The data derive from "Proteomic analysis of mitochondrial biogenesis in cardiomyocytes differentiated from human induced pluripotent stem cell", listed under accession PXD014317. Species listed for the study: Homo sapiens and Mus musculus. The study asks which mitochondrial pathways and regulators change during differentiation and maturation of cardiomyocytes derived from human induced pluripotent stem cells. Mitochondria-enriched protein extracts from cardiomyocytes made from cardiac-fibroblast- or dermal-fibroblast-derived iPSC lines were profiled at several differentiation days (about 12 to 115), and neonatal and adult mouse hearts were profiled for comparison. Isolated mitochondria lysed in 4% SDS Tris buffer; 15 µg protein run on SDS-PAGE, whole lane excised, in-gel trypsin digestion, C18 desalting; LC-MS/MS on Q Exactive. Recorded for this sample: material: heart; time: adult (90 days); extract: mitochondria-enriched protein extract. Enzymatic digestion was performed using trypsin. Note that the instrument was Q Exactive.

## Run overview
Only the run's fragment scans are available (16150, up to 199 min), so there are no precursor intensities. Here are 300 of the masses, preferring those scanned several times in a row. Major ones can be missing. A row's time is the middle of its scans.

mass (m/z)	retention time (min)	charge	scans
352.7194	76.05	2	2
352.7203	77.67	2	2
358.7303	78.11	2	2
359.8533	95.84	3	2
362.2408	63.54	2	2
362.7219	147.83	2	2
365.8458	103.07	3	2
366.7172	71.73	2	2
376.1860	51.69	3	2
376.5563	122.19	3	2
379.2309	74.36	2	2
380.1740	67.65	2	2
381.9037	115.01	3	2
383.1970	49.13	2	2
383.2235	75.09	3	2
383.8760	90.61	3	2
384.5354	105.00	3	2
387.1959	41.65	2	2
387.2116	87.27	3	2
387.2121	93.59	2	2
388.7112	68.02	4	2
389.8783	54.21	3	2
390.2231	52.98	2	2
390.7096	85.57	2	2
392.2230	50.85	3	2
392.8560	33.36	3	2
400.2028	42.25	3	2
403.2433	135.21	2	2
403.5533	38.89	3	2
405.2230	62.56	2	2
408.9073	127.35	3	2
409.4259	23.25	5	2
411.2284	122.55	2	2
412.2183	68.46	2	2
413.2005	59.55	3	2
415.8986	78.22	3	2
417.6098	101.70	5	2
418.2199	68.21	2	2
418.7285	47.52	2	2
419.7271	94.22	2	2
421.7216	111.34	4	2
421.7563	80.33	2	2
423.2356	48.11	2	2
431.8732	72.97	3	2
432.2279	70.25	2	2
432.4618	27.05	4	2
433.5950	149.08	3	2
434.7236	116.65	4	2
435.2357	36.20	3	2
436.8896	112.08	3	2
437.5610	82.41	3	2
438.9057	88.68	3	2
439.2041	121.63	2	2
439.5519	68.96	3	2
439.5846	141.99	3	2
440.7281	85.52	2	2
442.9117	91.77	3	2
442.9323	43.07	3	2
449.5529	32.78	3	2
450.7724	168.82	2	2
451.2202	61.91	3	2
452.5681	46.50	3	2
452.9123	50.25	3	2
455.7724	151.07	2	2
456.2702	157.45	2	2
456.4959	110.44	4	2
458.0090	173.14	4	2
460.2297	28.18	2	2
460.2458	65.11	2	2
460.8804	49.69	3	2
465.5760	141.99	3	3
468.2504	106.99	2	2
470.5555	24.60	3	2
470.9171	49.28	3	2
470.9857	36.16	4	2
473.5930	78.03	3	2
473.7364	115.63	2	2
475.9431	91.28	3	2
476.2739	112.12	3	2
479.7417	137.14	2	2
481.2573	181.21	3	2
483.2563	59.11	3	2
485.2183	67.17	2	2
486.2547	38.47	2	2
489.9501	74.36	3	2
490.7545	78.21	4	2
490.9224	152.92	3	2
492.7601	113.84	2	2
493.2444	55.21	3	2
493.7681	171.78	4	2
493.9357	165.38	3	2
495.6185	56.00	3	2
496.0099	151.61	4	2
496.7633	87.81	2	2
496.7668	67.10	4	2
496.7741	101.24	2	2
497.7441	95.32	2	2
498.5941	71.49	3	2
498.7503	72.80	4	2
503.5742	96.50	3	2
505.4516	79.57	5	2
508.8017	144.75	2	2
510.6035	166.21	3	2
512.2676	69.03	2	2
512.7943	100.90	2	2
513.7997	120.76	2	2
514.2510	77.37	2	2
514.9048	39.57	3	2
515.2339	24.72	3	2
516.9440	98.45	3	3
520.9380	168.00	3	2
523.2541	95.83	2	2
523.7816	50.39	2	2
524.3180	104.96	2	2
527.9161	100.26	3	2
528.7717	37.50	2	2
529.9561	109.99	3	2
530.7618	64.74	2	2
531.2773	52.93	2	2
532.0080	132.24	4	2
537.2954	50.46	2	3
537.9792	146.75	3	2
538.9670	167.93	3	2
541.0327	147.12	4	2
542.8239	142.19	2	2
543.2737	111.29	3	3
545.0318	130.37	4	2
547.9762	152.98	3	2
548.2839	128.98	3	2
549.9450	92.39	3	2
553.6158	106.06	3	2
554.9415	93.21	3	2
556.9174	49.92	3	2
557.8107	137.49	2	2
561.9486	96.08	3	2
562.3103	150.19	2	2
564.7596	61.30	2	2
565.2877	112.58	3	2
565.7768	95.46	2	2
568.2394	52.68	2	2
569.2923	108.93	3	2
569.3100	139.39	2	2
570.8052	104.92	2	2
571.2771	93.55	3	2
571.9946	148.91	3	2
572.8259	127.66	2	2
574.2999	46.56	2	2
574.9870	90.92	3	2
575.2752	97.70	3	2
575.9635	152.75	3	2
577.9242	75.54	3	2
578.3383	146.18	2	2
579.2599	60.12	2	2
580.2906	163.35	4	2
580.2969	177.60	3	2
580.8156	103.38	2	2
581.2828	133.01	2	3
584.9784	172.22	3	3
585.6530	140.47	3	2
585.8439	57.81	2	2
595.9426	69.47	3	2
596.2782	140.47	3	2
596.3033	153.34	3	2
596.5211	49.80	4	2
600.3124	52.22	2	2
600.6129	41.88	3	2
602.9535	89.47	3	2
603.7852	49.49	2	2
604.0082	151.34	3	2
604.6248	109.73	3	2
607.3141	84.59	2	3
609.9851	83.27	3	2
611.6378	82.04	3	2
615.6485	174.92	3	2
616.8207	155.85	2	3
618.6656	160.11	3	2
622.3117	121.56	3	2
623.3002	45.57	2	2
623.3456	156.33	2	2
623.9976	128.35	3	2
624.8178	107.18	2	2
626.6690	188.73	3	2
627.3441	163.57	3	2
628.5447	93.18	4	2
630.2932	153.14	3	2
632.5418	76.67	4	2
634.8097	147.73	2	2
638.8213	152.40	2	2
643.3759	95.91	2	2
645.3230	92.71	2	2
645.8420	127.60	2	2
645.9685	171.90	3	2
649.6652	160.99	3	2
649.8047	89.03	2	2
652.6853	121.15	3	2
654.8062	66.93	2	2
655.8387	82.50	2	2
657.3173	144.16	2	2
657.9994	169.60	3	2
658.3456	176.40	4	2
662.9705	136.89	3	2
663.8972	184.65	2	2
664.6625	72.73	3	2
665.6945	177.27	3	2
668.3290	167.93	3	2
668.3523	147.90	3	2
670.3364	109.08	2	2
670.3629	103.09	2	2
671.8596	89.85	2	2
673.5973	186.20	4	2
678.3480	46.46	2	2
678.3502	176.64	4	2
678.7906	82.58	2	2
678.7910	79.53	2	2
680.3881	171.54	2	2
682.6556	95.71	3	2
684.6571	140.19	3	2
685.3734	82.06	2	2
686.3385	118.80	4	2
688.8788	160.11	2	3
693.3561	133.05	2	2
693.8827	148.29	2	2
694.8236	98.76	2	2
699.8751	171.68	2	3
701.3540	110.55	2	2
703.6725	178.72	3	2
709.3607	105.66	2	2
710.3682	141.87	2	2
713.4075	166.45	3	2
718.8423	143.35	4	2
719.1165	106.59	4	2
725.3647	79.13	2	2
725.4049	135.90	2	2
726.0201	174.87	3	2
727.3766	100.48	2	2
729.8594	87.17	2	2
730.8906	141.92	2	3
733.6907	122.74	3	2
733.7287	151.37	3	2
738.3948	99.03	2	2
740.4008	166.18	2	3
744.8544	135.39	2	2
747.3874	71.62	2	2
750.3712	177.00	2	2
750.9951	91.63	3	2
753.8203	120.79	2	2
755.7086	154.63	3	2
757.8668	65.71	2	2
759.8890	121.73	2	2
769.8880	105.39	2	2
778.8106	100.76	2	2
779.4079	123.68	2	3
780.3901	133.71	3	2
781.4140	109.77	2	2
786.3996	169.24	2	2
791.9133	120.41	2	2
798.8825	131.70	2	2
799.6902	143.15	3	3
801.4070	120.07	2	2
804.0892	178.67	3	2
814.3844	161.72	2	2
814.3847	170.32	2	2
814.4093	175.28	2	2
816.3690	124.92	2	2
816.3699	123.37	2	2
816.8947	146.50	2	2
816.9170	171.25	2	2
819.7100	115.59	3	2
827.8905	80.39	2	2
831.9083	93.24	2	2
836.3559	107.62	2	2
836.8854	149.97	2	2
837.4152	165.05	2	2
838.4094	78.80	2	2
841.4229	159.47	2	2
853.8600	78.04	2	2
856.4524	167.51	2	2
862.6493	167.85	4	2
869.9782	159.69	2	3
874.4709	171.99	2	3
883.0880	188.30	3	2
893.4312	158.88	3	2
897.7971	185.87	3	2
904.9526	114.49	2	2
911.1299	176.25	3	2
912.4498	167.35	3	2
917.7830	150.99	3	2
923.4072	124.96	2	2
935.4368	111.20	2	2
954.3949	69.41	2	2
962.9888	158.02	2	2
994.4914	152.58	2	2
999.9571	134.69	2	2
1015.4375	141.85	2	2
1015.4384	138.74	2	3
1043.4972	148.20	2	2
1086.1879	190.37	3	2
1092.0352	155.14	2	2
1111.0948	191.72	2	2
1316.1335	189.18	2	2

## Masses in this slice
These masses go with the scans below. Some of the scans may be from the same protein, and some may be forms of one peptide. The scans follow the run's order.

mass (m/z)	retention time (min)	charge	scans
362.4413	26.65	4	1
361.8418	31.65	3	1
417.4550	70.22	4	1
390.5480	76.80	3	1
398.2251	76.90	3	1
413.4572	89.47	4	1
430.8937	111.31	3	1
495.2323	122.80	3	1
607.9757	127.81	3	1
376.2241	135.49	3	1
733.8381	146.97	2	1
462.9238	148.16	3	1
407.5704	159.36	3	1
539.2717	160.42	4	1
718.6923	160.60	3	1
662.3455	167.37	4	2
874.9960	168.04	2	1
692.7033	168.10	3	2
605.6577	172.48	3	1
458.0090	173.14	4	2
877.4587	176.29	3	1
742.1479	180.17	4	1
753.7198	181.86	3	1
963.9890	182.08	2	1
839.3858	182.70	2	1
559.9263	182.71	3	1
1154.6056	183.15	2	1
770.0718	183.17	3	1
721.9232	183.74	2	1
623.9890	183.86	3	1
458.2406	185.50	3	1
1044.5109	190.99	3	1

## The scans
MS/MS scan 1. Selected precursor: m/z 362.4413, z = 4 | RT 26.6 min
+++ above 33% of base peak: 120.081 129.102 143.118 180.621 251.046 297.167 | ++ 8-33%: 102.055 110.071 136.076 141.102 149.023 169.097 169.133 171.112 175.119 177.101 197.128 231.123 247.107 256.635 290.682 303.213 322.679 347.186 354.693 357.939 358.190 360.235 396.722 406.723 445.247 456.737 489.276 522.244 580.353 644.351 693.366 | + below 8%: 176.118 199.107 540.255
Fragment matches: 102.055 a1, 110.071 imm(H), 120.081 imm(F), 136.076 imm(Y), 169.133 internal-PV-CO, 175.119 y1, 180.621 y3(2+), 197.128 internal-PV, 297.167 y8(3+), 303.213 y2, 347.186 y6(2+), 357.939 parent-H2O(4+), 358.190 parent-H2O(4+) iso1, 360.235 y3, 396.722 y7(2+), 445.247 y8(2+), 489.276 y4, 540.255 b4-H2O, 693.366 y6
Candidate: EYKHPVGFEGKR
Assignment confidence: 0.99
From: Dimethylaniline monooxygenase [N-oxide-forming] 2 (Fmo2, Q8K2I3)

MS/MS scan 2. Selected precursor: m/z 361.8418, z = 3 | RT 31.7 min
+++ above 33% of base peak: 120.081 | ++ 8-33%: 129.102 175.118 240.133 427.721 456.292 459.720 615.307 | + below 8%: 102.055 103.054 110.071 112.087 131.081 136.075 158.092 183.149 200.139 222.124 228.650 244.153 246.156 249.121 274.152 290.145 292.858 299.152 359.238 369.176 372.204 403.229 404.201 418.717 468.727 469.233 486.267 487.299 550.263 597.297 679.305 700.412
Fragment matches: 102.055 imm(E), 112.087 imm(R-NH3), 120.081 imm(F), 158.092 y1-NH3, 175.118 y1, 249.121 a2, 290.145 y2, 372.204 y6-CH4SO(2+), 403.229 y3, 404.201 y6(2+), 459.720 y7-H2O(2+), 468.727 y7(2+), 469.233 y7(2+) iso1, 486.267 y4-CH4SO, 550.263 y4, 615.307 y5-CH4SO, 679.305 y5
Candidate: FEKEM[Oxidation]IDR
Assignment confidence: 0.99
From: 2,4-dienoyl-CoA reductase [(3E)-enoyl-CoA-producing], mitochondrial (Decr1, Q9CQ62)

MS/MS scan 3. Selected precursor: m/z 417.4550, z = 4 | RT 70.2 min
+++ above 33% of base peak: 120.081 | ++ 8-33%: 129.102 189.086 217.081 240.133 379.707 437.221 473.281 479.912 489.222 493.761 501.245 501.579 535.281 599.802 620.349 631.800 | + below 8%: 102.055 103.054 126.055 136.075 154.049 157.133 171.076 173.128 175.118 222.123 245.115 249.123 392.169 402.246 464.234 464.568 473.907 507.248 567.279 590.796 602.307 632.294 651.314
Fragment matches: 102.055 imm(E), 120.081 imm(F), 175.118 y1, 245.115 y4(2+), 249.123 a2, 379.707 y6(2+), 392.169 y3, 437.221 y7(2+), 464.234 y11(3+), 464.568 y11(3+) iso1, 489.222 y4, 493.761 y8(2+), 507.248 y12(3+), 535.281 y9-CH4SO(2+), 567.279 y9(2+), 599.802 y10-CH4SO(2+), 602.307 y5, 631.800 y10(2+)
Candidate: FEKEM[Oxidation]IDRIPC[Carbamidomethyl]GR
Assignment confidence: 0.99
From: 2,4-dienoyl-CoA reductase [(3E)-enoyl-CoA-producing], mitochondrial (Decr1, Q9CQ62)

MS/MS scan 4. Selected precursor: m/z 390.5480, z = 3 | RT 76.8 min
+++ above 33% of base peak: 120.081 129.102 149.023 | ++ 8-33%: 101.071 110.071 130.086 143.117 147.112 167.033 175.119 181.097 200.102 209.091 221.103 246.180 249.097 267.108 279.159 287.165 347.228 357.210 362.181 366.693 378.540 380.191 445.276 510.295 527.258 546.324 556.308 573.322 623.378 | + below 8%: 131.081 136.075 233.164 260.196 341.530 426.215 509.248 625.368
Fragment matches: 101.071 imm(Q), 110.071 imm(H), 120.081 imm(F), 129.102 y1-H2O, 130.086 y1-NH3, 147.112 y1, 246.180 y2, 249.097 b2-H2O, 267.108 b2, 357.210 y3-NH3, 362.181 b3-H2O, 380.191 b3, 445.276 y4, 509.248 b4-H2O, 527.258 b4, 546.324 y5, 625.368 y6-H2O
Candidate: EHLFPTAQVK
Assignment confidence: 0.99
From: Short-chain specific acyl-CoA dehydrogenase, mitochondrial (Acads, Q07417)

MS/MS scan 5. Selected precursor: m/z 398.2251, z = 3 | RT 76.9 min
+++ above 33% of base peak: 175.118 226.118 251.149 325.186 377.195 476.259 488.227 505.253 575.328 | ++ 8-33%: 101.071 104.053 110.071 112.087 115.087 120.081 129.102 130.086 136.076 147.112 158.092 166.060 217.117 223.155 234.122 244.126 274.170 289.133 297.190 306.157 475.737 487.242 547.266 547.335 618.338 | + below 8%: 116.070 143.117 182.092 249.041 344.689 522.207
Fragment matches: 101.071 imm(Q), 104.053 imm(M), 110.071 imm(H), 112.087 imm(R-NH3), 158.092 y1-NH3, 175.118 y1, 223.155 a2, 226.118 internal-PQ, 251.149 b2, 289.133 y2-NH3, 306.157 y2, 325.186 internal-PQV, 377.195 y3, 476.259 b4, 487.242 y4-H2O, 488.227 y4-NH3, 505.253 y4, 547.335 a5, 575.328 b5, 618.338 y5
Candidate: LHPQVLQAMR
Assignment confidence: 0.99
From: NADH dehydrogenase [ubiquinone] 1 alpha subcomplex assembly factor 3 (Ndufaf3, Q9JKL4)

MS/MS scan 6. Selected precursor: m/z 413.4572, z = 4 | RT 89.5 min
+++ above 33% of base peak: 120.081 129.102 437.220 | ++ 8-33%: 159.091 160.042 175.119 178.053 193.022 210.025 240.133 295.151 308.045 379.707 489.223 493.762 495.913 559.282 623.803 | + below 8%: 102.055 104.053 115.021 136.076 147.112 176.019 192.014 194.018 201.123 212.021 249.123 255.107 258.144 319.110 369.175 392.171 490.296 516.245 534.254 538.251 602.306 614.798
Relative to scan 3, this peptide measures about 15.99 Da lighter. Recurring here: scan 3's y1, y3, y4, y5, y6(2+), y7(2+) and y8(2+). Shifted by that mass, divided by the ion's charge: that scan's y9(2+) to 559.282, y10(2+) to 623.803.
Fragment matches: 102.055 imm(E), 104.053 imm(M), 120.081 imm(F), 175.119 y1, 240.133 internal-EK-H2O, 249.123 a2, 258.144 internal-EK, 379.707 y6(2+), 392.171 y3, 437.220 y7(2+), 489.223 y4, 493.762 y8(2+), 516.245 b4-H2O, 534.254 b4, 559.282 y9(2+), 602.306 y5, 614.798 y10-H2O(2+), 623.803 y10(2+)
Candidate: FEKEMIDRIPC[Carbamidomethyl]GR
Assignment confidence: 0.99
From: 2,4-dienoyl-CoA reductase [(3E)-enoyl-CoA-producing], mitochondrial (Decr1, Q9CQ62)

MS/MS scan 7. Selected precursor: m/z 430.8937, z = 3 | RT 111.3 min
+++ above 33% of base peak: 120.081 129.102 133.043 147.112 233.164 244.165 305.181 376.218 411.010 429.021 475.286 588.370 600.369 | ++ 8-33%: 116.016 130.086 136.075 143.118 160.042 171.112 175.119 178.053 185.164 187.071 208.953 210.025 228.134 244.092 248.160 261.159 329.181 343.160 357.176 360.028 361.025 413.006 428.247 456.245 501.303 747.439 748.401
Fragment matches: 129.102 y1-H2O, 130.086 y1-NH3, 133.043 imm(C(cam)), 143.118 a2, 147.112 y1, 171.112 b2, 228.134 b3, 244.092 internal-GGE, 248.160 y2, 305.181 y3, 329.181 a4, 343.160 internal-GGEV, 357.176 b4, 376.218 y4, 428.247 a5, 456.245 b5, 475.286 y5, 588.370 y6, 748.401 y7
Candidate: LGGEVSC[Carbamidomethyl]LVAGTK
Assignment confidence: 0.99
From: Electron transfer flavoprotein subunit alpha, mitochondrial (Etfa, Q99LC5)

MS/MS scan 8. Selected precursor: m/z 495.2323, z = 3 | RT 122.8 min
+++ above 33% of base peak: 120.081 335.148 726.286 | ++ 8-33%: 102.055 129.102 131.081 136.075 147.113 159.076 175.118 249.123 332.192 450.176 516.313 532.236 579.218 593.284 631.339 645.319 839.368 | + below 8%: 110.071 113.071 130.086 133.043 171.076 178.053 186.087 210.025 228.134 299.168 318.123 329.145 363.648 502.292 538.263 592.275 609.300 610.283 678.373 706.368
Fragment matches: 102.055 imm(E), 120.081 imm(F), 131.081 a2, 133.043 imm(C(cam)), 159.076 b2, 175.118 y1, 186.087 internal-AN, 228.134 internal-NL, 299.168 internal-ANL, 318.123 y2-NH3, 329.145 b4-H2O, 335.148 y2, 363.648 y5(2+), 450.176 y3, 532.236 b6, 579.218 y4, 645.319 b7, 726.286 y5, 839.368 y6
Candidate: ASSTANLIFEDC[Carbamidomethyl]R
Assignment confidence: 0.99
From: Short-chain specific acyl-CoA dehydrogenase, mitochondrial (Acads, Q07417)

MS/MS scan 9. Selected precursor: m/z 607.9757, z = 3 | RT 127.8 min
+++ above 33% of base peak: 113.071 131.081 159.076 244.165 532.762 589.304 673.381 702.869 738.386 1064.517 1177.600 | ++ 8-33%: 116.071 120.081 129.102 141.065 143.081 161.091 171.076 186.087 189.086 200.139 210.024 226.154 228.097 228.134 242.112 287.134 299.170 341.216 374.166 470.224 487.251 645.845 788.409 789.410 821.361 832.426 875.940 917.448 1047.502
Against scan 8, this peptide measures about 338.23 Da heavier. The peaks in common include scan 8's b2. Shifted by that mass, divided by the ion's charge: that scan's y2 to 673.381 (y5 here), y3 to 788.409 (y6 here), y4 to 917.448 (y7 here), y5 to 1064.517 (y8 here), y5(2+) to 532.762 (y8(2+) here).
Fragment matches: 120.081 imm(F), 129.102 y1-H2O, 131.081 a2, 141.065 b2-H2O, 159.076 b2, 161.091 internal-ST-CO, 171.076 internal-ST-H2O, 186.087 internal-AN, 189.086 internal-ST, 200.139 internal-NL-CO, 226.154 y2-H2O, 228.097 b3-H2O, 228.134 internal-NL, 244.165 y2, 287.134 internal-TAN, 299.170 internal-ANL, 341.216 internal-NLI, 374.166 internal-STAN, 532.762 y8(2+), 589.304 y9(2+), 645.845 y10(2+), 673.381 y5, 702.869 y11(2+), 738.386 y12(2+), 788.409 y6, 832.426 y14(2+), 875.940 y15(2+), 917.448 y7, 1064.517 y8, 1177.600 y9
Candidate: ASSTANLIFEDC[Carbamidomethyl]RIPK
Assignment confidence: 0.99
From: Short-chain specific acyl-CoA dehydrogenase, mitochondrial (Acads, Q07417)

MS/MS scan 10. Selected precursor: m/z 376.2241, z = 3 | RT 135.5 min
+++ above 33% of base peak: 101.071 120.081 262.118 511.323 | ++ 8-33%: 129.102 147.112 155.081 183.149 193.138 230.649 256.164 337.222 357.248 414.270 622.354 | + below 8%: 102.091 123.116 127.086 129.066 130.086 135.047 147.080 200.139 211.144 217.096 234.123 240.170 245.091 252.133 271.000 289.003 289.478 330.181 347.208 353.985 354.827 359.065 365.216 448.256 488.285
Fragment matches: 101.071 imm(Q), 120.081 imm(F), 127.086 internal-PG-CO, 129.102 y1-H2O, 130.086 y1-NH3, 147.112 y1, 155.081 internal-PG, 183.149 internal-PI-CO, 211.144 internal-PI, 234.123 a2, 245.091 b2-NH3, 252.133 internal-PGP, 256.164 y5(2+), 262.118 b2, 347.208 a3, 357.248 y3, 365.216 internal-PGPI, 414.270 y4, 488.285 b4, 511.323 y5, 622.354 y6-NH3
Candidate: FNIIQPGPIK
Assignment confidence: 0.99
From: 2,4-dienoyl-CoA reductase [(3E)-enoyl-CoA-producing], mitochondrial (Decr1, Q9CQ62)

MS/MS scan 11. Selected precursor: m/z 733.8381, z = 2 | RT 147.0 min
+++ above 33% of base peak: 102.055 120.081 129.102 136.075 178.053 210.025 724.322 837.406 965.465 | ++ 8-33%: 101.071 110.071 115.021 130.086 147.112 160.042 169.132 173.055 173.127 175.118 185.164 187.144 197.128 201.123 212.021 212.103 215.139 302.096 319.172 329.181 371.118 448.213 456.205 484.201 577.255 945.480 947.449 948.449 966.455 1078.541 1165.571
Fragment matches: 101.071 imm(Q), 102.055 imm(E), 120.081 imm(F), 173.055 b2, 173.127 internal-SL-CO, 175.118 y1, 201.123 internal-SL, 302.096 b3, 319.172 y3, 329.181 internal-SLQ, 371.118 b4-H2O, 448.213 y4, 484.201 b5-H2O, 577.255 y5, 724.322 y6, 837.406 y7, 947.449 y8-H2O, 965.465 y8, 1078.541 y9, 1165.571 y10
Candidate: DGESLQLFEEGSR
Assignment confidence: 0.99
From: Phenylalanine--tRNA ligase, mitochondrial (Fars2, Q99M01)

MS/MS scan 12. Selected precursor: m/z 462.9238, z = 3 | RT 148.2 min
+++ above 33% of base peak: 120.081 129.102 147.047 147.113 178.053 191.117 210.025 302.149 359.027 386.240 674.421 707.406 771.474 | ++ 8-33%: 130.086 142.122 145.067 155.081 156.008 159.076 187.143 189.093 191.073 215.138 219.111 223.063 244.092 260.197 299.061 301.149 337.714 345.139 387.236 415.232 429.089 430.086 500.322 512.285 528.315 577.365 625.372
Fragment matches: 120.081 imm(F), 129.102 y1-H2O, 130.086 y1-NH3, 147.113 y1, 187.143 y3(2+), 215.138 b2, 244.092 internal-GAD, 260.197 y2, 302.149 internal-PGF, 337.714 y6(2+), 345.139 internal-TGAD, 386.240 y7(2+), 415.232 internal-PGFL, 512.285 internal-PPGFL, 528.315 internal-PGFLL, 577.365 y5, 625.372 internal-PPGFLL, 674.421 y6, 771.474 y7
Candidate: LTGADGTPPGFLLK
Assignment confidence: 0.99
From: Mitochondrial 2-oxoglutarate/malate carrier protein (Slc25a11, Q9CR62)

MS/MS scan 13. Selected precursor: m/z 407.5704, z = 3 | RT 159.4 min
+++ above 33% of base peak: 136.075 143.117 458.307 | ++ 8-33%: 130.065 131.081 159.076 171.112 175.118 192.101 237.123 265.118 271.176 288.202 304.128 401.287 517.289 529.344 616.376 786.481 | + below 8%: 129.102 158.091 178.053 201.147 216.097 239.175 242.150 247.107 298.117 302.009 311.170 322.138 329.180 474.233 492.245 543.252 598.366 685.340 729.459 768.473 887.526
Fragment matches: 131.081 internal-TG-CO, 136.075 imm(Y), 143.117 a2, 158.091 y1-NH3, 159.076 internal-TG, 171.112 b2, 175.118 y1, 201.147 y3(2+), 216.097 internal-SAG, 237.123 internal-YT-CO, 242.150 internal-AGL, 247.107 internal-YT-H2O, 265.118 internal-YT, 271.176 y2-NH3, 288.202 y2, 304.128 internal-YTG-H2O, 322.138 internal-YTG, 329.180 internal-GLSA, 401.287 y3, 458.307 y4, 474.233 b5-H2O, 492.245 b5, 517.289 y10-NH3(2+), 529.344 y5, 598.366 y6-H2O, 616.376 y6, 729.459 y7, 768.473 y8-H2O, 786.481 y8, 887.526 y9
Candidate: GIYTGLSAGLLR
Assignment confidence: 0.99
From: Mitochondrial 2-oxoglutarate/malate carrier protein (Slc25a11, Q9CR62)

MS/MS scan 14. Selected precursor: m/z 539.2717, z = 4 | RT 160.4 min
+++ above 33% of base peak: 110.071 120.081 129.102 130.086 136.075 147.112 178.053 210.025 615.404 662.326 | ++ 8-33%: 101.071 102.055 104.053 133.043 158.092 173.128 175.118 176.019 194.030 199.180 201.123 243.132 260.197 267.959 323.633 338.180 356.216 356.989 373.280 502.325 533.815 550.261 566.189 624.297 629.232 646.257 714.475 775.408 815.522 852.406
Fragment matches: 102.055 imm(E), 104.053 imm(M), 110.071 imm(H), 129.102 y1-H2O, 130.086 y1-NH3, 133.043 a1, 147.112 y1, 173.128 internal-TV-CO, 201.123 internal-TV, 243.132 internal-LE, 260.197 y2, 323.633 b5(2+), 356.216 y9(3+), 373.280 y3, 502.325 y4, 533.815 y9(2+), 615.404 y5, 629.232 b5-NH3, 646.257 b5, 714.475 y6, 815.522 y7
Candidate: C[Carbamidomethyl]DVRDPDMVHNTVLELIK
Assignment confidence: 0.99
From: 2,4-dienoyl-CoA reductase [(3E)-enoyl-CoA-producing], mitochondrial (Decr1, Q9CQ62)

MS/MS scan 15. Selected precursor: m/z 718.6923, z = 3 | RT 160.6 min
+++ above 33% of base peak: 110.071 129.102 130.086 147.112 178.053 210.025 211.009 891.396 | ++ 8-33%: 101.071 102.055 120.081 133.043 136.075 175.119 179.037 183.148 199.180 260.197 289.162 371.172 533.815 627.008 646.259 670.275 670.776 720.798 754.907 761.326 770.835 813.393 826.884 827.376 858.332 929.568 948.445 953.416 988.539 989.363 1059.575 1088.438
Same neutral mass as scan 14, at another charge and at about the same time. Shared peaks include that scan's b5, y1, y2 and y9(2+).
Fragment matches: 102.055 imm(E), 110.071 imm(H), 129.102 y1-H2O, 130.086 y1-NH3, 133.043 a1, 147.112 y1, 260.197 y2, 533.815 y9(2+), 627.008 y16(3+), 646.259 b5, 670.275 b11(2+), 670.776 b11(2+) iso1, 720.798 b12(2+), 754.907 y13(2+), 761.326 b13-H2O(2+), 826.884 b14(2+), 858.332 b7, 891.396 b15(2+), 929.568 y8, 989.363 b8, 1088.438 b9
Candidate: C[Carbamidomethyl]DVRDPDMVHNTVLELIK
Assignment confidence: 0.99
From: 2,4-dienoyl-CoA reductase [(3E)-enoyl-CoA-producing], mitochondrial (Decr1, Q9CQ62)

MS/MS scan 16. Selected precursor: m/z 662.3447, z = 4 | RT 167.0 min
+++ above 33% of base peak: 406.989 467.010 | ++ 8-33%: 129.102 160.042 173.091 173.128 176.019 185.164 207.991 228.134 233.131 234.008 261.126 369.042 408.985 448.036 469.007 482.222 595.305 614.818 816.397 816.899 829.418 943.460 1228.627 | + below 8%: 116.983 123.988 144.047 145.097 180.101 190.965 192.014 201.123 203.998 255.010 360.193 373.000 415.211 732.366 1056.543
Fragment matches: 129.102 y1-H2O, 228.134 b2, 360.193 internal-M[Oxidation]LV, 415.211 y7(2+), 482.222 y4, 595.305 y5, 614.818 y11(2+), 732.366 y6, 829.418 y7, 943.460 y8, 1056.543 y9, 1228.627 y11
Candidate: INKLM[Oxidation]NESLM[Oxidation]LVTALNPHIGYDK
Assignment confidence: 0.90
From: Fumarate hydratase, mitochondrial (Fh, P97807)

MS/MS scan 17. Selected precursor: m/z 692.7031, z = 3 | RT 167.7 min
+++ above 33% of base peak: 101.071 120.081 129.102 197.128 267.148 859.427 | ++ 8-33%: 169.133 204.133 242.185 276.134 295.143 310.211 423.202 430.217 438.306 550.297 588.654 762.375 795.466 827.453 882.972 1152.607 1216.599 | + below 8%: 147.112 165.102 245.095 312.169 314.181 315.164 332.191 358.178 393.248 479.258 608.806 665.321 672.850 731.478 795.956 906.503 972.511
Fragment matches: 101.071 imm(Q), 120.081 imm(F), 129.102 y1-H2O, 147.112 y1, 169.133 internal-PV-CO, 197.128 internal-PV, 204.133 y2, 242.185 internal-LK, 245.095 internal-PM[Oxidation], 267.148 a2, 276.134 internal-FQ, 295.143 b2, 310.211 internal-PVL, 314.181 y3-H2O, 315.164 y3-NH3, 332.191 y3, 358.178 internal-PM[Oxidation]L, 423.202 b3, 430.217 y8(2+), 438.306 internal-PVLK, 479.258 y4, 550.297 y5, 608.806 y11(2+), 665.321 y6, 672.850 y12(2+), 762.375 y7, 827.453 y15(2+), 859.427 y8, 882.972 y16-NH3(2+), 972.511 y9, 1152.607 y11-CH4SO, 1216.599 y11
Candidate: FFQPVLKPM[Oxidation]LPPDAFQGK
Assignment confidence: 0.99
From: 2,4-dienoyl-CoA reductase [(3E)-enoyl-CoA-producing], mitochondrial (Decr1, Q9CQ62)

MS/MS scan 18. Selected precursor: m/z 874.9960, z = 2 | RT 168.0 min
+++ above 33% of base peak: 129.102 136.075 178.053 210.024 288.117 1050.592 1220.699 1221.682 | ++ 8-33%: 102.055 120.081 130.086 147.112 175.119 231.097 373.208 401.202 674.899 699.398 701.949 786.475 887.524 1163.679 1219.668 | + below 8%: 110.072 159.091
Against scan 13, the neutral mass is about 528.29 Da heavier. The peaks in common include scan 13's y1, y8 and y9. Shifted by that mass: scan 13's b2 to 699.398 (b7 here).
Fragment matches: 102.055 imm(E), 136.075 imm(Y), 175.119 y1, 231.097 b2, 288.117 b3, 373.208 a4, 401.202 b4, 674.899 y13(2+), 699.398 b7, 786.475 y8, 887.524 y9, 1050.592 y10, 1163.679 y11, 1220.699 y12
Candidate: TEGLKGIYTGLSAGLLR
Assignment confidence: 0.99
From: Mitochondrial 2-oxoglutarate/malate carrier protein (Slc25a11, Q9CR62)

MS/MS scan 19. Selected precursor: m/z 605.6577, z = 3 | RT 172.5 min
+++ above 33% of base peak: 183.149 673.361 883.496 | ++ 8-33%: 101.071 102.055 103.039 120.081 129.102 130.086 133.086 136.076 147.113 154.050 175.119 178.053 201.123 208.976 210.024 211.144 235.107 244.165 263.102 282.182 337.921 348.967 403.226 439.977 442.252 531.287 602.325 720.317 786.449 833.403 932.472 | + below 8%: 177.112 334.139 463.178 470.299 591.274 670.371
Fragment matches: 101.071 imm(Q), 102.055 imm(E), 120.081 imm(F), 175.119 y1, 183.149 internal-PI-CO, 211.144 internal-PI, 235.107 a2, 263.102 b2, 282.182 internal-PIA, 334.139 b3, 403.226 y3, 442.252 y8(2+), 463.178 b4, 470.299 internal-KELV, 531.287 y4, 591.274 b5, 602.325 y5, 673.361 y6, 720.317 b6, 786.449 y7, 833.403 b7, 883.496 y8, 932.472 b8
Candidate: DFAEKELVPIAAQLDR
Assignment confidence: 0.99
From: Short-chain specific acyl-CoA dehydrogenase, mitochondrial (Acads, Q07417)

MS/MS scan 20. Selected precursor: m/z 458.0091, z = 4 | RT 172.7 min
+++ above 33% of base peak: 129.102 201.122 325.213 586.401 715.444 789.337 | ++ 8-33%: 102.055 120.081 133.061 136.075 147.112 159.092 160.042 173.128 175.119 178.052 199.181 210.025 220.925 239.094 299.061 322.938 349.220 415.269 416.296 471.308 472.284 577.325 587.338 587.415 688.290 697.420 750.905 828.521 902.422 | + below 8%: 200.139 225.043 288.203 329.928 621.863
Fragment matches: 102.055 imm(E), 129.102 y1-H2O, 147.112 y1, 159.092 imm(W), 173.128 a2, 200.139 y3-NH3(2+), 201.122 b2, 349.220 y6-H2O(2+), 416.296 y3, 471.308 y8(2+), 577.325 y14(3+), 586.401 y5, 621.863 y10(2+), 715.444 y6, 750.905 y12(2+), 828.521 y7
Candidate: VTKEEWDIIEGLIRK
Assignment confidence: 0.99
From: 2,4-dienoyl-CoA reductase [(3E)-enoyl-CoA-producing], mitochondrial (Decr1, Q9CQ62)

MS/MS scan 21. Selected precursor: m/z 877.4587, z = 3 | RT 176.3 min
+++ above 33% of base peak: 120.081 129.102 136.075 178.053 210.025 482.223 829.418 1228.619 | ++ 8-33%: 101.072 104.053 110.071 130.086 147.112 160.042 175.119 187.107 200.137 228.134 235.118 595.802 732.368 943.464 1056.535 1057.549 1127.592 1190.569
Fragment matches: 104.053 imm(M), 110.071 imm(H), 129.102 y1-H2O, 130.086 y1-NH3, 136.075 imm(Y), 147.112 y1, 200.137 a2, 228.134 b2, 235.118 internal-PH, 482.223 y4, 595.802 b10(2+), 732.368 y6, 829.418 y7, 943.464 y8, 1056.535 y9, 1127.592 y10, 1190.569 b10, 1228.619 y11
Candidate: INKLMNESLM[Oxidation]LVTALNPHIGYDK
Assignment confidence: 0.45
Other contenders: INKLM[Oxidation]NESLMLVTALNPHIGYDK, probability 0.45
The site of the modification is ambiguous.
From: Fumarate hydratase, mitochondrial (Fh, P97807)

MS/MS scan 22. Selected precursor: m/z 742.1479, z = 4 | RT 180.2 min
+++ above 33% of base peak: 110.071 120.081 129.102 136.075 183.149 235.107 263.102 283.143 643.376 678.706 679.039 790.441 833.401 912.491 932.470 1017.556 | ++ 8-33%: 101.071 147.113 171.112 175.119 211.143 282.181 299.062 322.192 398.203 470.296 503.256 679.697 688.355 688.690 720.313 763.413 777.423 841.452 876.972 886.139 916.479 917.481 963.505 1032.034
Against scan 19, this peptide measures about 1150.61 Da heavier. Recurring here: scan 19's b2, b6, b7 and b8. Moved by the same mass, divided by the ion's charge: that scan's y8(2+) to 1017.556 (y18(2+) here).
Fragment matches: 101.071 imm(Q), 110.071 imm(H), 120.081 imm(F), 129.102 y1-H2O, 147.113 y1, 183.149 internal-PI-CO, 211.143 internal-PI, 235.107 a2, 263.102 b2, 282.181 internal-PIA, 322.192 y6(2+), 398.203 internal-PTAQ, 470.296 internal-KELV, 643.376 y6, 678.706 y18(3+), 679.039 y18(3+) iso1, 688.355 b18(3+), 688.690 b18(3+) iso1, 720.313 b6, 763.413 b14(2+), 777.423 y13(2+), 790.441 y7, 833.401 b7, 841.452 y14(2+), 876.972 y15(2+), 912.491 y16(2+), 932.470 b8, 963.505 b17(2+), 1017.556 y18(2+), 1032.034 b18(2+)
Candidate: DFAEKELVPIAAQLDREHLFPTAQVK
Assignment confidence: 0.99
From: Short-chain specific acyl-CoA dehydrogenase, mitochondrial (Acads, Q07417)

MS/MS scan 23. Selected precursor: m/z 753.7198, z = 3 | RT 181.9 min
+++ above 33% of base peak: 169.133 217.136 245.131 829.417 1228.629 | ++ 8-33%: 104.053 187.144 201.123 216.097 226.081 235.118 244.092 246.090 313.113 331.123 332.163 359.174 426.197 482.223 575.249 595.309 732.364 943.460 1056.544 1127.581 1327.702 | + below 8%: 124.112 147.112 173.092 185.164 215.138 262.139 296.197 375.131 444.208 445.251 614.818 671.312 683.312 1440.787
Compared with scan 16, this peptide measures about 387.21 Da lighter. Recurring here: that scan's y4, y5, y6, y7, y8, y9, y11 and y11(2+).
Fragment matches: 104.053 imm(M), 147.112 y1, 173.092 internal-TA, 201.123 internal-SL, 216.097 internal-NE-CO, 217.136 a2, 226.081 internal-NE-H2O, 235.118 internal-PH, 244.092 internal-NE, 245.131 b2, 246.090 internal-MN, 262.139 y2, 313.113 internal-NES-H2O, 331.123 internal-NES, 332.163 internal-SLM, 359.174 b3, 375.131 internal-MNE, 444.208 internal-NESL, 482.223 y4, 575.249 b5, 595.309 y5, 614.818 y11(2+), 683.312 internal-PHIGYD, 732.364 y6, 829.417 y7, 943.460 y8, 1056.544 y9, 1127.581 y10, 1228.629 y11, 1327.702 y12, 1440.787 y13
Candidate: LMNESLMLVTALNPHIGYDK
Assignment confidence: 0.99
From: Fumarate hydratase, mitochondrial (Fh, P97807)

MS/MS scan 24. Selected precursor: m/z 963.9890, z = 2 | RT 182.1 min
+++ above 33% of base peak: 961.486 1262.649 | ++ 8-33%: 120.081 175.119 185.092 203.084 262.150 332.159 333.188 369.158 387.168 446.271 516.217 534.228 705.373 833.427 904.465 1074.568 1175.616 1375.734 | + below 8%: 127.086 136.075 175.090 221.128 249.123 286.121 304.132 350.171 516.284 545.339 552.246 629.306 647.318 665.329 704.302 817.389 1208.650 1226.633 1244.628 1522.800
Fragment matches: 120.081 imm(F), 175.090 a2, 175.119 y1, 203.084 b2, 221.128 internal-TF-CO, 249.123 internal-TF, 262.150 y2, 286.121 b3-H2O, 304.132 b3, 332.159 internal-TTF-H2O, 333.188 y3, 350.171 internal-TTF, 387.168 b4-H2O, 446.271 y4, 545.339 y5, 552.246 b5, 647.318 b6-H2O, 665.329 b6, 705.373 y6, 833.427 y7, 904.465 y8, 961.486 y9, 1074.568 y10, 1175.616 y11, 1244.628 y12-H2O, 1262.649 y12, 1375.734 y13, 1522.800 y14
Candidate: AMTTFLSTLGAQC[Carbamidomethyl]VIASR
Assignment confidence: 0.99
From: 2,4-dienoyl-CoA reductase [(3E)-enoyl-CoA-producing], mitochondrial (Decr1, Q9CQ62)

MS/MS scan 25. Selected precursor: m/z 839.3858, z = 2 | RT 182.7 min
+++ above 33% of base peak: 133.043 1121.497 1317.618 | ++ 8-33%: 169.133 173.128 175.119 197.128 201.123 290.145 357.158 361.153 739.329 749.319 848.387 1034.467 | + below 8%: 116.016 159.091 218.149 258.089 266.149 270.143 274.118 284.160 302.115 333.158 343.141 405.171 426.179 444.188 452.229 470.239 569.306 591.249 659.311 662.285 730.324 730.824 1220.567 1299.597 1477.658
Fragment matches: 133.043 imm(C(cam)), 159.091 imm(W), 169.133 internal-PV-CO, 173.128 a2, 175.119 y1, 197.128 internal-PV, 201.123 b2, 258.089 internal-C[Carbamidomethyl]P, 266.149 internal-PVS-H2O, 274.118 internal-SW, 284.160 internal-PVS, 290.145 y2, 302.115 internal-WD, 333.158 a3, 343.141 b3-H2O, 357.158 internal-C[Carbamidomethyl]PV, 361.153 b3, 405.171 y3, 444.188 internal-C[Carbamidomethyl]PVS, 470.239 internal-LC[Carbamidomethyl]PV, 569.306 internal-PVSWV, 591.249 y4, 659.311 y11(2+), 662.285 y5, 730.324 y12-H2O(2+), 730.824 y12-H2O(2+) iso1, 739.329 y12(2+), 749.319 y6, 848.387 y7, 1034.467 y8, 1121.497 y9, 1220.567 y10, 1299.597 y11-H2O, 1317.618 y11, 1477.658 y12
Candidate: SLC[Carbamidomethyl]PVSWVSAWDDR
Assignment confidence: 0.99
From: Cytochrome c oxidase subunit 6B1 (Cox6b1, P56391)

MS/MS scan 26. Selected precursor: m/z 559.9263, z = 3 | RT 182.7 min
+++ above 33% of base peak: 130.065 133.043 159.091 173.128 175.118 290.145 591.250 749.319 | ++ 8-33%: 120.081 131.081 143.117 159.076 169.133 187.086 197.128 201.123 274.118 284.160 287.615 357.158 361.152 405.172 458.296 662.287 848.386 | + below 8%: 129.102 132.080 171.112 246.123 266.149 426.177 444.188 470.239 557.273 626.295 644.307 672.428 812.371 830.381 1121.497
Same neutral mass as scan 25, in a different charge state and at about the same time. The peaks in common include scan 25's y1, y2, y3, y4, y5, y6, y7 and y9.
Fragment matches: 131.081 internal-SA-CO, 133.043 imm(C(cam)), 159.076 internal-SA, 159.091 imm(W), 169.133 internal-PV-CO, 173.128 a2, 175.118 y1, 197.128 internal-PV, 201.123 b2, 246.123 internal-SW-CO, 266.149 internal-PVS-H2O, 274.118 internal-SW, 284.160 internal-PVS, 287.615 y4-NH3(2+), 290.145 y2, 357.158 internal-C[Carbamidomethyl]PV, 361.152 b3, 405.172 y3, 444.188 internal-C[Carbamidomethyl]PVS, 470.239 internal-LC[Carbamidomethyl]PV, 557.273 b5, 591.250 y4, 626.295 b6-H2O, 644.307 b6, 662.287 y5, 749.319 y6, 812.371 b7-H2O, 830.381 b7, 848.386 y7, 1121.497 y9
Candidate: SLC[Carbamidomethyl]PVSWVSAWDDR
Assignment confidence: 0.99
From: Cytochrome c oxidase subunit 6B1 (Cox6b1, P56391)

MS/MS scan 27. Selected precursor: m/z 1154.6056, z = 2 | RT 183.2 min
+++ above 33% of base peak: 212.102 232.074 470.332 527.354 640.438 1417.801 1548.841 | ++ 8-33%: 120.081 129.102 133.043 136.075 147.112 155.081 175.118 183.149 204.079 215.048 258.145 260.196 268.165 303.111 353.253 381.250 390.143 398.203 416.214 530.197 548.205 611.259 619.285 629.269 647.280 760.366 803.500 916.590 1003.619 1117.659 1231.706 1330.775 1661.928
Fragment matches: 129.102 y1-H2O, 133.043 imm(C(cam)), 136.075 imm(Y), 147.112 y1, 155.081 internal-GP, 204.079 a2, 232.074 b2, 258.145 internal-TGV, 260.196 y2, 268.165 internal-LGP, 303.111 b3, 381.250 internal-LGPI, 390.143 b4, 470.332 y4, 527.354 y5, 530.197 b6-H2O, 619.285 a7, 629.269 b7-H2O, 640.438 y6, 647.280 b7, 760.366 b8, 803.500 y7, 916.590 y8, 1003.619 y9, 1117.659 y10, 1231.706 y11, 1330.775 y12, 1417.801 y13, 1548.841 y14, 1661.928 y15
Candidate: AC[Carbamidomethyl]ASTGVIMSVNNSLYLGPILK
Assignment confidence: 0.99
From: Short-chain specific acyl-CoA dehydrogenase, mitochondrial (Acads, Q07417)

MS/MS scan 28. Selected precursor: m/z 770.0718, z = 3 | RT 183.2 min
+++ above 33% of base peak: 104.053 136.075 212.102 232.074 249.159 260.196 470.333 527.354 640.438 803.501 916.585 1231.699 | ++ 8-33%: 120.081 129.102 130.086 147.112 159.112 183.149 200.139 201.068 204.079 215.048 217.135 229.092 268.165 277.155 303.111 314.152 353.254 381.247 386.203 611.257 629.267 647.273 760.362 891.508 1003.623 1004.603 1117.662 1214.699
Same neutral mass as scan 27, in a different charge state and at about the same time. Recurring here: that scan's y4, y5, y6, y7, y8, y9, y10 and y11.
Fragment matches: 104.053 imm(M), 129.102 y1-H2O, 130.086 y1-NH3, 136.075 imm(Y), 147.112 y1, 204.079 a2, 229.092 internal-NN, 232.074 b2, 249.159 internal-LY-CO, 260.196 y2, 268.165 internal-LGP, 277.155 internal-LY, 303.111 b3, 381.247 internal-LGPI, 470.333 y4, 527.354 y5, 629.267 b7-H2O, 640.438 y6, 760.362 b8, 803.501 y7, 916.585 y8, 1003.623 y9, 1117.662 y10, 1231.699 y11
Candidate: AC[Carbamidomethyl]ASTGVIMSVNNSLYLGPILK
Assignment confidence: 0.99
From: Short-chain specific acyl-CoA dehydrogenase, mitochondrial (Acads, Q07417)

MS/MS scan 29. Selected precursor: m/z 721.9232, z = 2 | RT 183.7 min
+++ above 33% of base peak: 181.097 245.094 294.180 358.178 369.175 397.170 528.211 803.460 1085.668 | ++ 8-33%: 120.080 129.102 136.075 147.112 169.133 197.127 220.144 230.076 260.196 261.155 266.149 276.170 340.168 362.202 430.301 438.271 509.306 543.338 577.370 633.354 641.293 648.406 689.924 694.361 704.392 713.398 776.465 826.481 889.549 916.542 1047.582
Fragment matches: 120.080 imm(F), 129.102 y1-H2O, 147.112 y1, 181.097 b2-CH4SO, 245.094 b2, 260.196 y2, 294.180 b3-CH4SO, 340.168 b3-H2O, 358.178 b3, 430.301 y4, 438.271 internal-PVIQ, 509.306 internal-PVIQA, 543.338 y10(2+), 577.370 y5, 648.406 y6, 689.924 parent-CH4SO(2+), 776.465 y7, 889.549 y8, 1085.668 y10
Candidate: M[Oxidation]PIPVIQAFGILK
Assignment confidence: 0.99
From: Fumarate hydratase, mitochondrial (Fh, P97807)

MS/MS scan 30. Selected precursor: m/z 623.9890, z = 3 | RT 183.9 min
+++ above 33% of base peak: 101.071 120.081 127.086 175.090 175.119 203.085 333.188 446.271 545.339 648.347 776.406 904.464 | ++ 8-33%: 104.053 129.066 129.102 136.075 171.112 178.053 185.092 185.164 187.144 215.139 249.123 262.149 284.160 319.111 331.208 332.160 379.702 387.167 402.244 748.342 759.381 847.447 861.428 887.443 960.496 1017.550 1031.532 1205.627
Relative to scan 24, the neutral mass is about 57.02 Da lighter. Recurring here: that scan's b2, y1, y2, y3, y4 and y5. Moved by the same mass: scan 24's y6 to 648.347, y7 to 776.406, y8 to 847.447, y9 to 904.464, y10 to 1017.550.
Fragment matches: 101.071 imm(Q), 104.053 imm(M), 120.081 imm(F), 129.066 internal-GA, 171.112 internal-LG, 175.090 a2, 175.119 y1, 187.144 internal-TL-CO, 203.085 b2, 215.139 internal-TL, 249.123 internal-TF, 262.149 y2, 333.188 y3, 379.702 y7-H2O(2+), 387.167 b4-H2O, 446.271 y4, 545.339 y5, 648.347 y6, 759.381 y7-NH3, 776.406 y7, 847.447 y8, 887.443 y9-NH3, 904.464 y9, 1017.550 y10, 1205.627 y12
Candidate: AMTTFLSTLGAQCVIASR
Assignment confidence: 0.99
From: 2,4-dienoyl-CoA reductase [(3E)-enoyl-CoA-producing], mitochondrial (Decr1, Q9CQ62)

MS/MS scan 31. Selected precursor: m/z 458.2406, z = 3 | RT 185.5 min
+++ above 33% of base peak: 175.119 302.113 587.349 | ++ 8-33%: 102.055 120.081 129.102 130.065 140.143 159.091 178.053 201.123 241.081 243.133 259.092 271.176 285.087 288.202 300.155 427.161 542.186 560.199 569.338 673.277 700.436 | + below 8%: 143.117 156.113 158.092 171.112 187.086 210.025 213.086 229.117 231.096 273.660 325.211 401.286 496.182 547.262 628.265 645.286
Fragment matches: 102.055 a1, 143.117 internal-GL-CO, 158.092 y1-NH3, 159.091 imm(W), 171.112 internal-GL, 175.119 y1, 201.123 internal-DI-CO, 229.117 internal-DI, 231.096 a2, 241.081 b2-H2O, 243.133 internal-IE, 259.092 b2, 271.176 y2-NH3, 288.202 y2, 300.155 internal-IEG, 302.113 internal-WD, 401.286 y3, 427.161 b3-H2O, 542.186 b4-H2O, 560.199 b4, 569.338 y5-H2O, 587.349 y5, 645.286 a5, 673.277 b5, 700.436 y6
Candidate: EEWDIIEGLIR
Assignment confidence: 0.99
From: 2,4-dienoyl-CoA reductase [(3E)-enoyl-CoA-producing], mitochondrial (Decr1, Q9CQ62)

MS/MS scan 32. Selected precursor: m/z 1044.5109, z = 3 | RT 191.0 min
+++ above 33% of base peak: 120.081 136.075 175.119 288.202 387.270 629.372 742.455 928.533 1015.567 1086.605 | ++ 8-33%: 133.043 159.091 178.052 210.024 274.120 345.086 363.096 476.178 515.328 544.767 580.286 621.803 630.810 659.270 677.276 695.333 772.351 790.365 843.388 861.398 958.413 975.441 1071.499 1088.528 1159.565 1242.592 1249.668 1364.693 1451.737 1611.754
Fragment matches: 120.081 imm(F), 133.043 imm(C(cam)), 136.075 imm(Y), 159.091 imm(W), 175.119 y1, 274.120 internal-LC[Carbamidomethyl], 288.202 y2, 345.086 internal-C[Carbamidomethyl]SD-H2O, 363.096 internal-C[Carbamidomethyl]SD, 387.270 y3, 476.178 internal-LC[Carbamidomethyl]SD, 515.328 y5, 629.372 y6, 659.270 b6-H2O, 677.276 b6, 742.455 y7, 772.351 b7-H2O, 790.365 b7, 843.388 b8-H2O, 861.398 b8, 928.533 y8, 958.413 b9-NH3, 975.441 b9, 1015.567 y9, 1071.499 b10-NH3, 1086.605 y10, 1088.528 b10, 1159.565 b11, 1242.592 b12-H2O, 1249.668 y11, 1364.693 y12, 1451.737 y13, 1611.754 y14
Candidate: LGTM[Oxidation]EELANLATFLC[Carbamidomethyl]SDYASWINGAVIR
Assignment confidence: 0.99
From: 2,4-dienoyl-CoA reductase [(3E)-enoyl-CoA-producing], mitochondrial (Decr1, Q9CQ62)

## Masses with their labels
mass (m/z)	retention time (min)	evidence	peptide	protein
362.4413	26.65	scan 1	EYKHPVGFEGKR	Fmo2
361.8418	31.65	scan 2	FEKEM[Oxidation]IDR	Decr1
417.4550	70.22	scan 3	FEKEM[Oxidation]IDRIPC[Carbamidomethyl]GR	Decr1
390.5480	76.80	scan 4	EHLFPTAQVK	Acads
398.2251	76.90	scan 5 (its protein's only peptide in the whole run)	LHPQVLQAMR	Ndufaf3 (rests on one peptide)
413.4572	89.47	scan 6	FEKEMIDRIPC[Carbamidomethyl]GR	Decr1
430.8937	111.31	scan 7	LGGEVSC[Carbamidomethyl]LVAGTK	Etfa
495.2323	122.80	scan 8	ASSTANLIFEDC[Carbamidomethyl]R	Acads
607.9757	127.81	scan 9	ASSTANLIFEDC[Carbamidomethyl]RIPK	Acads
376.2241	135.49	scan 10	FNIIQPGPIK	Decr1
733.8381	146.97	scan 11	DGESLQLFEEGSR	Fars2
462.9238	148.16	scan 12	LTGADGTPPGFLLK	Slc25a11
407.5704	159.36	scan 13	GIYTGLSAGLLR	Slc25a11
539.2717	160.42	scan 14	C[Carbamidomethyl]DVRDPDMVHNTVLELIK	Decr1
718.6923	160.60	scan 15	C[Carbamidomethyl]DVRDPDMVHNTVLELIK	Decr1
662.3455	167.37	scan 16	INKLM[Oxidation]NESLM[Oxidation]LVTALNPHIGYDK	Fh
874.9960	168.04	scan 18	TEGLKGIYTGLSAGLLR	Slc25a11
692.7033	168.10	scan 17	FFQPVLKPM[Oxidation]LPPDAFQGK	Decr1
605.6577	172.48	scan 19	DFAEKELVPIAAQLDR	Acads
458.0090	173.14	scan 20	VTKEEWDIIEGLIRK	Decr1
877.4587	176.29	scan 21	INKLMNESLM[Oxidation]LVTALNPHIGYDK (site uncertain)	Fh
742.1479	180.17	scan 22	DFAEKELVPIAAQLDREHLFPTAQVK	Acads
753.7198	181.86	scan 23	LMNESLMLVTALNPHIGYDK	Fh
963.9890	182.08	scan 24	AMTTFLSTLGAQC[Carbamidomethyl]VIASR	Decr1
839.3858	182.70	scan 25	SLC[Carbamidomethyl]PVSWVSAWDDR	Cox6b1
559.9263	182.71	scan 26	SLC[Carbamidomethyl]PVSWVSAWDDR	Cox6b1
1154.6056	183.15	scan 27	AC[Carbamidomethyl]ASTGVIMSVNNSLYLGPILK	Acads
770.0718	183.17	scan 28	AC[Carbamidomethyl]ASTGVIMSVNNSLYLGPILK	Acads
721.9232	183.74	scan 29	M[Oxidation]PIPVIQAFGILK	Fh
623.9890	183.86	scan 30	AMTTFLSTLGAQCVIASR	Decr1
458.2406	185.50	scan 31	EEWDIIEGLIR	Decr1
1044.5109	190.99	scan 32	LGTM[Oxidation]EELANLATFLC[Carbamidomethyl]SDYASWINGAVIR	Decr1

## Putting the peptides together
- Scans 2, 3, 6, 10, 14, 15, 17, 20, 24, 30, 31 and 32: 9 peptides of 2,4-dienoyl-CoA reductase [(3E)-enoyl-CoA-producing], mitochondrial (Decr1, Q9CQ62). These scans cover residues 43-60, 74-91, 116-133, 235-244, 258-298 and 317-331 of its 335 residues.
- Scans 4, 8, 9, 19, 22, 27 and 28: 6 peptides of Short-chain specific acyl-CoA dehydrogenase, mitochondrial (Acads, Q07417). These scans cover residues 47-72, 108-129 and 235-250 of its 412 residues.
- Scans 12, 13 and 18: 3 peptides of Mitochondrial 2-oxoglutarate/malate carrier protein (Slc25a11, Q9CR62). These scans cover residues 74-90 and 109-122 of its 314 residues.
- Scans 16, 21, 23 and 29: 3 peptides of Fumarate hydratase, mitochondrial (Fh, P97807). These scans cover residues 85-97 and 442-464 of its 507 residues.